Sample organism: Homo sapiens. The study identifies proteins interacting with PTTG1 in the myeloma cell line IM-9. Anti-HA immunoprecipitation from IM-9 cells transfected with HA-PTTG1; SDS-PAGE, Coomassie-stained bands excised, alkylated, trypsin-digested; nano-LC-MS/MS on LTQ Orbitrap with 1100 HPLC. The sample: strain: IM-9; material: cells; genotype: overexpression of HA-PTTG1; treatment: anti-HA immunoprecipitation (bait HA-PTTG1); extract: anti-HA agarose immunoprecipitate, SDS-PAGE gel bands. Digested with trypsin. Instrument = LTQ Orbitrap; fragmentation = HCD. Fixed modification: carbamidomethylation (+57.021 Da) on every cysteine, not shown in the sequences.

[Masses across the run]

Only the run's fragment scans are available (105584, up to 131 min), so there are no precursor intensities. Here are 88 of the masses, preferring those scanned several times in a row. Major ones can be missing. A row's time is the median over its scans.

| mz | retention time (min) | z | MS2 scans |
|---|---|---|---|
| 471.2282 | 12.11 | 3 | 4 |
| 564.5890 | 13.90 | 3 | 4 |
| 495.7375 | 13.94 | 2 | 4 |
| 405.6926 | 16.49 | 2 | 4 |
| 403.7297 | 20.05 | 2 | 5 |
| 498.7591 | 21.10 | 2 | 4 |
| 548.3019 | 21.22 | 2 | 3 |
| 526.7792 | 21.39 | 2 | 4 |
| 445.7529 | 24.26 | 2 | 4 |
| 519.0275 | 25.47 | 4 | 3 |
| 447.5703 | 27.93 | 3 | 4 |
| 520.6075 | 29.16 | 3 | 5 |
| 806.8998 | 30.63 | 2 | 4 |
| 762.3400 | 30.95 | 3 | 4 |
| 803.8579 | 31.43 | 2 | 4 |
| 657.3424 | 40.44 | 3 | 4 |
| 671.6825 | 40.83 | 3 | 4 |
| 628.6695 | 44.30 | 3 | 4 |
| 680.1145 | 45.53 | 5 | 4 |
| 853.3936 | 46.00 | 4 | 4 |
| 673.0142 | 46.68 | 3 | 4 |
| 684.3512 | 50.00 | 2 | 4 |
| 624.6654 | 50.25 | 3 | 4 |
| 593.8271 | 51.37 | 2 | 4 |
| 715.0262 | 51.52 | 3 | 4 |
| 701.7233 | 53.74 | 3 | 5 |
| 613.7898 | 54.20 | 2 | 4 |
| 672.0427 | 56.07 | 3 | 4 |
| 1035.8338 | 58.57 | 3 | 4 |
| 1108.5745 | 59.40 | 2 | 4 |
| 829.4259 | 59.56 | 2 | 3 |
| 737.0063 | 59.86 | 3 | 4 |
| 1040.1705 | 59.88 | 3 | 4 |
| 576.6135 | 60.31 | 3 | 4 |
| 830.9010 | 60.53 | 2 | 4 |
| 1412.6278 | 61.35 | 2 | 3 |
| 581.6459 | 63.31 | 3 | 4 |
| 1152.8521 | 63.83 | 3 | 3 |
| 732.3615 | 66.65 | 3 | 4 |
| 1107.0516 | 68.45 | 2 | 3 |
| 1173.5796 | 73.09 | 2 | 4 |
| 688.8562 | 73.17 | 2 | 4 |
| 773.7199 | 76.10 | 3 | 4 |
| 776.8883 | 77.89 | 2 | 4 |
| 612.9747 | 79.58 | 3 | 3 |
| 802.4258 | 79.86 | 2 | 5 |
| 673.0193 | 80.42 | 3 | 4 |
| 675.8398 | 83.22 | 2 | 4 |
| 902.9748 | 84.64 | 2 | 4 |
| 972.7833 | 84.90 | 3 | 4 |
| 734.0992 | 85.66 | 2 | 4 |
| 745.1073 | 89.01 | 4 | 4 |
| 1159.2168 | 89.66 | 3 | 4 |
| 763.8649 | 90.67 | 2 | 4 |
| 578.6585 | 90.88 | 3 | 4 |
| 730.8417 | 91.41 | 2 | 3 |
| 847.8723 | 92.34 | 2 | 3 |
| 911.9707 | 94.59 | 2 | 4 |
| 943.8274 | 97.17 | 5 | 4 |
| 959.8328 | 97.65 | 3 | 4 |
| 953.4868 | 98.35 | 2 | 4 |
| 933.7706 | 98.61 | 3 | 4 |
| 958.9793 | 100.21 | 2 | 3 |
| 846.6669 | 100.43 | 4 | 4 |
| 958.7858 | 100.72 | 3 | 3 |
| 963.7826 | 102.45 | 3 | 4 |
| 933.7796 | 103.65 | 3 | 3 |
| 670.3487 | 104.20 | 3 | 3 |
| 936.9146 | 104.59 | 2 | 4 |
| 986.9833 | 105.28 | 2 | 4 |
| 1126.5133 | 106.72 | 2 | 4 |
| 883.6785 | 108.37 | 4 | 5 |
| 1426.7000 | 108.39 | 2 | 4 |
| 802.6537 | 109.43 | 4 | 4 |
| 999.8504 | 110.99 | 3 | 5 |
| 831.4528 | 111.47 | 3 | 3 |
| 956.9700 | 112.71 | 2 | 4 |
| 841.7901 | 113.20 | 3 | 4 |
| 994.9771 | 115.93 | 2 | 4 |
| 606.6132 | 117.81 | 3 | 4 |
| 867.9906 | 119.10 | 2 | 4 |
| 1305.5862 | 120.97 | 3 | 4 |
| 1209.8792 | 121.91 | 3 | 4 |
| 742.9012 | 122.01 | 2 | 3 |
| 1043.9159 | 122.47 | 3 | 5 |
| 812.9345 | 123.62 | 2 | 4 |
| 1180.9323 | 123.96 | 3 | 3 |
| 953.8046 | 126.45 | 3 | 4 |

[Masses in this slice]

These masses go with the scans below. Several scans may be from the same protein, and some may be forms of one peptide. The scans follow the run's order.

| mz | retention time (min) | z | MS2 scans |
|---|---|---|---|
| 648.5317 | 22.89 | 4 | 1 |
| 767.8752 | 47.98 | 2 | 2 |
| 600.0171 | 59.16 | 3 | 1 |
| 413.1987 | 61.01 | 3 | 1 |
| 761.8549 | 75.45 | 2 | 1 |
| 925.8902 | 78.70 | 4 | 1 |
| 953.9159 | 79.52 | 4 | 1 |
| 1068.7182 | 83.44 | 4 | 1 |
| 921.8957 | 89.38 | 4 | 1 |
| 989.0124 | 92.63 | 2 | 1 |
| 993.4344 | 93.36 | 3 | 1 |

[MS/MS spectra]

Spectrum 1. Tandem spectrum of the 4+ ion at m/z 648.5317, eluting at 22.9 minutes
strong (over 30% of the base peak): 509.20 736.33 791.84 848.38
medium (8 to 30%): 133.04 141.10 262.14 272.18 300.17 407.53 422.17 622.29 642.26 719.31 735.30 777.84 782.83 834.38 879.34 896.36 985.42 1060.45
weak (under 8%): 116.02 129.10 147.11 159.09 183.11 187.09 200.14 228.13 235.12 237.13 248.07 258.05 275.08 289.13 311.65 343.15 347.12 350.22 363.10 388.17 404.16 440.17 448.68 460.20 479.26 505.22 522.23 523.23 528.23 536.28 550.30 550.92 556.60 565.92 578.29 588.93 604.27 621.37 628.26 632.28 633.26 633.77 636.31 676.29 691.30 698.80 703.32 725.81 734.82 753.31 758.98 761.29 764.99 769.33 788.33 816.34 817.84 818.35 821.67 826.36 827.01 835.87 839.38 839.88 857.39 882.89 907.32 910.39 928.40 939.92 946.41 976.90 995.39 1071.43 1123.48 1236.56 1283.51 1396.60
Annotated peaks: 147.11 y1, 262.14 y2, 422.17 y3, 509.20 y4, 622.29 y5, 311.65 y5^2, 736.33 y6, 896.36 y7, 448.68 y7^2, 300.17 b2, 460.20 b3, 818.35 b6, 946.41 b7, 1060.45 b8, 691.30 b11^2, 734.82 b12^2, 791.84 b13^2, 528.23 b13^3, 848.38 b14^2, 565.92 b14^3, 928.40 b15^2, 985.42 b16^2, 129.10 y1-H2O, 404.16 y3-H2O, 604.27 y5-H2O, 719.31 y6-NH3, 879.34 y7-NH3, 440.17 y7-NH3^2, 725.81 b12-H2O^2, 782.83 b13-H2O^2, 839.38 b14-H2O^2, 839.88 b14-NH3^2, 976.90 b16-NH3^2, 272.18 a2, 200.14 NI-CO internal, 228.13 NI internal, 235.12 PH internal, 248.07 SC internal, 275.08 CN internal, 289.13 CK internal, 347.12 WC internal, 363.10 SCD internal, 388.17 NIC internal, 523.23 PHSSN internal, 636.31 PHSSNI internal, 133.04 C(cam) immonium, 159.09 W immonium
First choice: IWCKDDQNPHSSNICNISCDK
Match probability: 99%

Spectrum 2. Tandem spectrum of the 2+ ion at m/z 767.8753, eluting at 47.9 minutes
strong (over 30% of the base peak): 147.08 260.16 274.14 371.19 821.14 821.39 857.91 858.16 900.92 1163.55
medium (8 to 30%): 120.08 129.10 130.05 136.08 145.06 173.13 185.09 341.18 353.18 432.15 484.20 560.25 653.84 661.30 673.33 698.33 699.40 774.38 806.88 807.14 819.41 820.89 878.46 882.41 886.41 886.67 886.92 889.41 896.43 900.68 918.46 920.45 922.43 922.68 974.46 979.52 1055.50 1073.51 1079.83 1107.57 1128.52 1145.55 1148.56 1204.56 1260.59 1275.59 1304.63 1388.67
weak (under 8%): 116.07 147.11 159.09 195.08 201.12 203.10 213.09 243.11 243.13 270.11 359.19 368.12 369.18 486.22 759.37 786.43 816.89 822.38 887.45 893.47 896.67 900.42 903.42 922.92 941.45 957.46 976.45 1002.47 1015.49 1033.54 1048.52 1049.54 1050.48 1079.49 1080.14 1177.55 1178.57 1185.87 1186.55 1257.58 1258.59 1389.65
Annotated peaks: 147.08 y1, 260.16 y2, 819.41 y7, 920.45 y8, 1033.54 y9, 1148.56 y10, 1304.63 y12, 1073.51 b10, 1204.56 b11, 1275.59 b12, 1388.67 b13, 130.05 y1-NH3, 243.13 y2-NH3, 903.42 y8-NH3, 213.09 b2-H2O, 270.11 b3-H2O, 369.18 b4-H2O, 484.20 b5-H2O, 698.33 b7-H2O, 941.45 b9-H2O, 1055.50 b10-H2O, 1186.55 b11-H2O, 1257.58 b12-H2O, 203.10 a2, 759.37 prec-NH3^2, 432.15 DNMA internal, 1258.59 b12-H2O iso1
First choice: ETGVDLTKDNMALQ
Match probability: 99%

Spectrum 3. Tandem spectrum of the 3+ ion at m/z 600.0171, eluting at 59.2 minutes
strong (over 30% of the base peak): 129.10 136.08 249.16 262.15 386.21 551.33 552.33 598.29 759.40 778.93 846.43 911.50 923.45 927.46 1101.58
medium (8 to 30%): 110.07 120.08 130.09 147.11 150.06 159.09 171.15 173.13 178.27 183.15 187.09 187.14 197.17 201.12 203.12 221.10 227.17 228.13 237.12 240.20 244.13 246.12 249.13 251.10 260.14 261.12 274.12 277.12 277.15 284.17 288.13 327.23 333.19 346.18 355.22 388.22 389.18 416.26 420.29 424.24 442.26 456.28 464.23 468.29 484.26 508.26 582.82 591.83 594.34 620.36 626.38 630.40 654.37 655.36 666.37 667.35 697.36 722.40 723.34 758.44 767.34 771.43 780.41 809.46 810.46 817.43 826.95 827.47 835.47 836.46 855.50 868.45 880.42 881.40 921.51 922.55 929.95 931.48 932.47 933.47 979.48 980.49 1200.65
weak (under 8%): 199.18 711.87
Annotated peaks: 147.11 y1, 284.17 y2, 468.29 y4, 654.37 y5, 817.43 y6, 931.48 y7, 1101.58 y9, 1200.65 y10, 778.93 y13^2, 835.47 y14^2, 129.10 y1-H2O, 130.09 y1-NH3, 826.95 y14-NH3^2, 594.34 prec-NH3^3, 456.28 LDKV internal, 508.26 WLAH internal, 110.07 H immonium, 136.08 Y immonium, 159.09 W immonium
First choice: KILDKVGINYWLAHK
Match probability: 99%

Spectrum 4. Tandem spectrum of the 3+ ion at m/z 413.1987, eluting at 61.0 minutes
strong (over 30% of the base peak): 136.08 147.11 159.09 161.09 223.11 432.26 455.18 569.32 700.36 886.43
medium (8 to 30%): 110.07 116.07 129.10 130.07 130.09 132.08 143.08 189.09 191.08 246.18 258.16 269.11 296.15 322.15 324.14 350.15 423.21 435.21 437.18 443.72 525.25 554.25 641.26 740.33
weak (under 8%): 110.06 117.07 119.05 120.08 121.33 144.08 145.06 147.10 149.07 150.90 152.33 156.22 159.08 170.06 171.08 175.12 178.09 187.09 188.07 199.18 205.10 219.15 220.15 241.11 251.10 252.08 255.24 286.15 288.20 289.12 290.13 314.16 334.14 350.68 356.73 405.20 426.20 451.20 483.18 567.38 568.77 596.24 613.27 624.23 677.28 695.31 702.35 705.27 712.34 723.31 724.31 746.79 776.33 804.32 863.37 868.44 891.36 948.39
Annotated peaks: 147.11 y1, 246.18 y2, 432.26 y3, 569.32 y4, 700.36 y5, 350.68 y5^2, 886.43 y6, 443.72 y6^2, 296.15 y6^3, 525.25 y7^2, 568.77 y8^2, 189.09 b2, 129.10 y1-H2O, 130.09 y1-NH3, 435.21 y6-NH3^2, 171.08 b2-H2O, 334.14 b3-H2O, 161.09 a2, 223.11 SY-CO internal, 241.11 MH-CO internal, 251.10 SY internal, 258.16 WV-CO internal, 269.11 MH internal, 286.15 WV internal, 322.15 YW-CO internal, 324.14 HW internal, 350.15 YW internal, 423.21 HWV internal, 437.18 SYW internal, 455.18 WMH internal, 554.25 MHWV internal, 641.26 WMHW internal, 110.07 H immonium, 136.08 Y immonium, 159.09 W immonium
First choice: TSYWMHWVK
Match probability: 99%

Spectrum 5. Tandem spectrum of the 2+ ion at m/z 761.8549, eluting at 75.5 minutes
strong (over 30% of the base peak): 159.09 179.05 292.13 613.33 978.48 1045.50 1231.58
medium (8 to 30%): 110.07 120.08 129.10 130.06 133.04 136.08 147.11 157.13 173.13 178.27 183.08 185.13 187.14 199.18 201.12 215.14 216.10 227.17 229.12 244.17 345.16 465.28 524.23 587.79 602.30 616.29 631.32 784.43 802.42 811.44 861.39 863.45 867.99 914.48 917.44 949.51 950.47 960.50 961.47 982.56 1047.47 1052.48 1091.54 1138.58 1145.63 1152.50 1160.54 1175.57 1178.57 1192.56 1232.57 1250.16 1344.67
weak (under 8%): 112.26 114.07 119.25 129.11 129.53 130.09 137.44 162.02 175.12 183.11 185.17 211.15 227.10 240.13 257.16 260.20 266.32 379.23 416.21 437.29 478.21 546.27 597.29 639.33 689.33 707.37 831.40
Annotated peaks: 179.05 y1, 292.13 y2, 478.21 y3, 1091.54 y8, 546.27 y8^2, 1178.57 y9, 185.13 b2, 345.16 b3, 689.33 b6, 802.42 b7, 917.44 b8, 1045.50 b9, 1231.58 b10, 616.29 b10^2, 1344.67 b11, 1160.54 y9-H2O, 157.13 a2, 133.04 C(cam) immonium, 159.09 W immonium
First choice: ALCSEKLDQWLC
Match probability: 99%

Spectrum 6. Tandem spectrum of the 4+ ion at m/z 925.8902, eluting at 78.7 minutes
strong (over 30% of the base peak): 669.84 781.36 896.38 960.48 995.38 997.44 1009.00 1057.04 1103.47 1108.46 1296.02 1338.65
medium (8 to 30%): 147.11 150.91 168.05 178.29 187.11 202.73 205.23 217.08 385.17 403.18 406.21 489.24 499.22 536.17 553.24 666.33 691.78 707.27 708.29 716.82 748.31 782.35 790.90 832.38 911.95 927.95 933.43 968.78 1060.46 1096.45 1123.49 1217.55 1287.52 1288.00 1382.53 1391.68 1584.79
Annotated peaks: 147.11 y1, 406.21 y3, 553.24 y4, 666.33 y5, 781.36 y6, 896.38 y7, 997.44 y8, 499.22 y8^2, 1103.47 y18^2, 707.27 b6, 995.38 b9, 1108.46 b10, 1382.53 b12, 691.78 b12^2, 748.31 b13^2, 1123.49 b19^2, 1296.02 b22^2, 489.24 y4-CH4SO, 832.38 y7-CH4SO, 933.43 y8-CH4SO, 1287.52 b22-NH3^2, 217.08 TD internal
First choice: DDQNPHSSNICNISCDKFLDDDLTDDIM(+15.99)CVK
Match probability: 90%

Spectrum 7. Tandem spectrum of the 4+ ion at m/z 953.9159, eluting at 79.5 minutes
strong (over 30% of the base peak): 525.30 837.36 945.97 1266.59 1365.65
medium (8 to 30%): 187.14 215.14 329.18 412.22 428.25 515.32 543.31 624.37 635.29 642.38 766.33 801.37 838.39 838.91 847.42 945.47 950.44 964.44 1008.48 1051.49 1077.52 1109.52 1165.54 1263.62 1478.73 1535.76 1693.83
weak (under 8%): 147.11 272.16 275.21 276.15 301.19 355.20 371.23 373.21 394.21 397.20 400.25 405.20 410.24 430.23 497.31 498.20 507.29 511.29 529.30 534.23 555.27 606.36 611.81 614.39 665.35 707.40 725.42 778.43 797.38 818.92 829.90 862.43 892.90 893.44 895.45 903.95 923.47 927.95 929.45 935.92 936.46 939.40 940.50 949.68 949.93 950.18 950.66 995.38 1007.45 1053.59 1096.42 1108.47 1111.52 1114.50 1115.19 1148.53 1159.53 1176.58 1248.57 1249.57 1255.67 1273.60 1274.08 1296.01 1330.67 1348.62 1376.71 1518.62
Compared with scan 6, this peptide measures about 112.10 Da heavier. Shared peaks include that scan's b9, b10, b22^2 and y1. Moved by the same mass: scan 6's y4 to 665.35 (y5 here), y5 to 778.43 (y6 here), y6 to 893.44 (y7 here), y7 to 1008.48 (y8 here), y8 to 1109.52 (y9 here).
Annotated peaks: 147.11 y1, 275.21 y2, 665.35 y5, 778.43 y6, 893.44 y7, 1008.48 y8, 1109.52 y9, 555.27 y9^2, 611.81 y10^2, 1159.53 y19^2, 995.38 b9, 498.20 b9^2, 1108.47 b10, 1296.01 b22^2, 1114.50 b19-H2O^2
First choice: DDQNPHSSNICNISCDKFLDDDLTDDIMCVKK
Match probability: 90%

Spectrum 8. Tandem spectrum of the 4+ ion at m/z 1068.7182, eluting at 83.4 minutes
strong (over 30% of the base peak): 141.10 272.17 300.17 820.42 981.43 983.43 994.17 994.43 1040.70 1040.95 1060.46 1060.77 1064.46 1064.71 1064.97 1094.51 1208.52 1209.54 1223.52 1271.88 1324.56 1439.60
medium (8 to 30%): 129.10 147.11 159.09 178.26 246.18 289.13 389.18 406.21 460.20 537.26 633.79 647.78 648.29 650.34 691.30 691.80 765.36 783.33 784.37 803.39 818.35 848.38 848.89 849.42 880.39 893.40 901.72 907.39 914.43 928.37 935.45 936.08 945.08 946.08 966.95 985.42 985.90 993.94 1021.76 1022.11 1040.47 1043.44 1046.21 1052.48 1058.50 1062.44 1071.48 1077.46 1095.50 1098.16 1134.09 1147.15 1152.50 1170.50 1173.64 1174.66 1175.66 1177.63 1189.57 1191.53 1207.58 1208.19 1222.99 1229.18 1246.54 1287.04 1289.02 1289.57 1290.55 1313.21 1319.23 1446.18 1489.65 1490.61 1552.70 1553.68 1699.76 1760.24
Against scan 1, this peptide measures about 1680.75 Da heavier. Recurring here: that scan's b2, b3, b6, b8, b11^2, b14^2, b16^2 and y1.
Annotated peaks: 147.11 y1, 246.18 y2, 406.21 y3, 537.26 y4, 650.34 y5, 765.36 y6, 880.39 y7, 981.43 y8, 1094.51 y9, 1209.54 y10, 1324.56 y11, 1439.60 y12, 1552.70 y13, 1699.76 y14, 914.43 y15^2, 648.29 y16^3, 1489.65 y25^2, 1071.48 y27^3, 300.17 b2, 460.20 b3, 818.35 b6, 1060.46 b8, 647.78 b10^2, 691.30 b11^2, 848.38 b14^2, 985.42 b16^2, 1222.99 b20^2, 1287.04 b21^2, 907.39 b22^3, 945.08 b23^3, 983.43 b24^3, 1021.76 b25^3, 1208.19 b30^3, 1289.57 b32^3, 129.10 y1-H2O, 389.18 y3-NH3, 1191.53 y10-H2O, 1043.44 b8-NH3, 783.33 b13-NH3^2, 272.17 a2, 1064.46 prec-NH3^4, 289.13 CK internal, 159.09 W immonium, 691.80 b11^2 iso1, 848.89 b14^2 iso1, 1064.71 prec-NH3^4 iso1, 1064.97 prec-NH3^4 iso2, 1208.52 b30^3 iso1
First choice: IWCKDDQNPHSSNICNISCDKFLDDDLTDDIMCVK
Match probability: 99%

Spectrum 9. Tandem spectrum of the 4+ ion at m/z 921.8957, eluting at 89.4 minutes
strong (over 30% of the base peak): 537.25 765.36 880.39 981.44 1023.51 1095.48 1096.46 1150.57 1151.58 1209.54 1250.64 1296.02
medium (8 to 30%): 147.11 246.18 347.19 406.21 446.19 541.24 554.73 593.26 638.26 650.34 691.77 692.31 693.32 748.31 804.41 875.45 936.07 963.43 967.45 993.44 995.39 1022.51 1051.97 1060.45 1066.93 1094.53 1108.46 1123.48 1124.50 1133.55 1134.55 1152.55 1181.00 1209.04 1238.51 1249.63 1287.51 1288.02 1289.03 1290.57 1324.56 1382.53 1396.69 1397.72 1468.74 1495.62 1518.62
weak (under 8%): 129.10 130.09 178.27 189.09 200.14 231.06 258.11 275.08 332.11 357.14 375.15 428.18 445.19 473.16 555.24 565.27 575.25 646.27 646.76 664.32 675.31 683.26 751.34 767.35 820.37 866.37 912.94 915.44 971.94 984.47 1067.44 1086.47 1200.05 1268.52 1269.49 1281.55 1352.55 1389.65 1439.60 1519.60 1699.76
Relative to scan 6, the neutral mass is about 15.98 Da lighter. The peaks in common include that scan's b10, b12, b12^2, b13^2, b19^2, b22^2, y1 and y3. Shifted by that mass, divided by the ion's charge: that scan's y4 to 537.25, y6 to 765.36, y7 to 880.39, y8 to 981.44, y18^2 to 1095.48.
Annotated peaks: 147.11 y1, 246.18 y2, 406.21 y3, 537.25 y4, 650.34 y5, 765.36 y6, 880.39 y7, 981.44 y8, 1094.53 y9, 1209.54 y10, 1324.56 y11, 1439.60 y12, 1699.76 y14, 971.94 y16^2, 1051.97 y17^2, 1095.48 y18^2, 1209.04 y20^2, 1289.03 y21^2, 993.44 y25^3, 231.06 b2, 473.16 b4, 995.39 b9, 1108.46 b10, 554.73 b10^2, 1268.52 b11, 1382.53 b12, 691.77 b12^2, 1495.62 b13, 748.31 b13^2, 1066.93 b18^2, 1123.48 b19^2, 1181.00 b20^2, 1238.51 b21^2, 1296.02 b22^2, 1352.55 b23^2, 129.10 y1-H2O, 130.09 y1-NH3, 963.43 y8-H2O, 1086.47 y18-H2O^2, 1200.05 y20-H2O^2, 683.26 b12-NH3^2, 1287.51 b22-NH3^2, 275.08 CN internal, 332.11 TDD internal, 445.19 DDLT internal, 1288.02 b22-NH3^2 iso1
First choice: DDQNPHSSNICNISCDKFLDDDLTDDIMCVK
Match probability: 99%
Likely interfering peptide: STGEAFVQFASQEIAEK (2+), giving 189.09 b2, 347.19 y3, 375.15 b4, 446.19 b5, 593.26 b6, 804.41 y7, 875.45 y8, 967.45 b9, 1022.51 y9, 1150.57 y10

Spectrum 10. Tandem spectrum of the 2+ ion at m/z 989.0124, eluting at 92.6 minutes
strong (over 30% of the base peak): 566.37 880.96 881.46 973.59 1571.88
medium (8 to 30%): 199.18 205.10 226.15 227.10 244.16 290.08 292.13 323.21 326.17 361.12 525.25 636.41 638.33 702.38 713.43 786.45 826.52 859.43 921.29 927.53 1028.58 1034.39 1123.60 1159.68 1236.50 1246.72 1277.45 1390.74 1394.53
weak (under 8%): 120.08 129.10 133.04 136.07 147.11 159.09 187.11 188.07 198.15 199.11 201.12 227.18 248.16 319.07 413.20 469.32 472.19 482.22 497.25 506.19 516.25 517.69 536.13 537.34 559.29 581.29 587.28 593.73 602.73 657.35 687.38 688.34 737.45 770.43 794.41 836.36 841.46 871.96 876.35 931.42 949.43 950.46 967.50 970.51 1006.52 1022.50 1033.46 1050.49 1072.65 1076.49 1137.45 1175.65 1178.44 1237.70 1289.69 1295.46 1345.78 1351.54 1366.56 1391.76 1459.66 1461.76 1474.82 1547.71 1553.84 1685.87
Annotated peaks: 205.10 y1, 292.13 y2, 702.38 y6, 927.53 y8, 1028.58 y9, 1175.65 y10, 1289.69 y11, 1390.74 y12, 1461.76 y13, 227.18 b2, 516.25 b4, 587.28 b5, 688.34 b6, 949.43 b8, 1050.49 b9, 638.33 b11^2, 1685.87 b15, 931.42 b8-H2O, 1033.46 b9-NH3, 199.18 a2, 559.29 a5, 1022.50 a9, 120.08 F immonium, 133.04 C(cam) immonium, 159.09 W immonium
First choice: LICEATNFTPKPITVSW
Match probability: 99%

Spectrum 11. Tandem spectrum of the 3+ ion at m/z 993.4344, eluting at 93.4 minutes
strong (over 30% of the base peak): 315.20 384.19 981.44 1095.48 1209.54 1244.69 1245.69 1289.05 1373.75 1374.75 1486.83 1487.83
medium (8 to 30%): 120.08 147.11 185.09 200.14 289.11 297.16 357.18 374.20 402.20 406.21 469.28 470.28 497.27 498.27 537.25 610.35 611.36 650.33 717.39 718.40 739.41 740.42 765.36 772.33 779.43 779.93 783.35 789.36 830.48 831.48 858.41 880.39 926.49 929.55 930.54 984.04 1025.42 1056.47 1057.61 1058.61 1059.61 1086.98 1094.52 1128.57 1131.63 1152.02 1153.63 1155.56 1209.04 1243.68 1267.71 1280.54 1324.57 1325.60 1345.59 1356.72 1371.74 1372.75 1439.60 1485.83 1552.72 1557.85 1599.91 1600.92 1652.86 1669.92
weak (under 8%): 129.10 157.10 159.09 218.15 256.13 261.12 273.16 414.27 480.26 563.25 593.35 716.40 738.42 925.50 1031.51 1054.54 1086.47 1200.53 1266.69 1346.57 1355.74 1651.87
Compared with scan 9, this peptide measures about 706.27 Da lighter. Recurring here: scan 9's y8, y9, y10, y11, y12, y18^2, y20^2 and y21^2. Moved by the same mass: that scan's b9 to 289.11 (b3 here), b10 to 402.20 (b4 here), b13 to 789.36 (b7 here).
Annotated peaks: 147.11 y1, 406.21 y3, 537.25 y4, 650.33 y5, 765.36 y6, 880.39 y7, 981.44 y8, 1094.52 y9, 1209.54 y10, 1324.57 y11, 1439.60 y12, 1095.48 y18^2, 1152.02 y19^2, 1209.04 y20^2, 1289.05 y21^2, 1345.59 y22^2, 289.11 b3, 402.20 b4, 789.36 b7, 129.10 y1-H2O, 1086.47 y18-H2O^2, 1280.54 y21-NH3^2, 384.19 b4-H2O, 772.33 b7-NH3, 261.12 a3, 374.20 a4, 120.08 F immonium
First choice: SSNICNISCDKFLDDDLTDDIMCVK
Match probability: 99%

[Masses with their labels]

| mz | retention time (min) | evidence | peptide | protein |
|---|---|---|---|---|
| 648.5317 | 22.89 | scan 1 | IWCKDDQNPHSSNICNISCDK | LALBA of Bos taurus, a contaminant |
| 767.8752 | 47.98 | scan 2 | ETGVDLTKDNMALQ | HSPA9 |
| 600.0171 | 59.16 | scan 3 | KILDKVGINYWLAHK | LALBA of Bos taurus, a contaminant |
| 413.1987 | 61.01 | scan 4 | TSYWMHWVK | - |
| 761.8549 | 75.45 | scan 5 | ALCSEKLDQWLC | LALBA of Bos taurus, a contaminant |
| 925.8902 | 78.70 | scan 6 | DDQNPHSSNICNISCDKFLDDDLTDDIM(+15.99)CVK | LALBA of Bos taurus, a contaminant |
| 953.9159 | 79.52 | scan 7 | DDQNPHSSNICNISCDKFLDDDLTDDIMCVKK | LALBA of Bos taurus, a contaminant |
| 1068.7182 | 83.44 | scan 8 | IWCKDDQNPHSSNICNISCDKFLDDDLTDDIMCVK | LALBA of Bos taurus, a contaminant |
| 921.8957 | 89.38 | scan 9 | DDQNPHSSNICNISCDKFLDDDLTDDIMCVK | LALBA of Bos taurus, a contaminant |
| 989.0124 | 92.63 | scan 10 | LICEATNFTPKPITVSW | - |
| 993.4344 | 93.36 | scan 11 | SSNICNISCDKFLDDDLTDDIMCVK | LALBA of Bos taurus, a contaminant |

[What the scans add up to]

- Scans 1, 3, 5, 6, 7, 8, 9 and 11: 7 peptides of Alpha-lactalbumin (LALBA, P00711, Bos taurus), a common contaminant. These scans cover residues 78-139 of its 142 residues.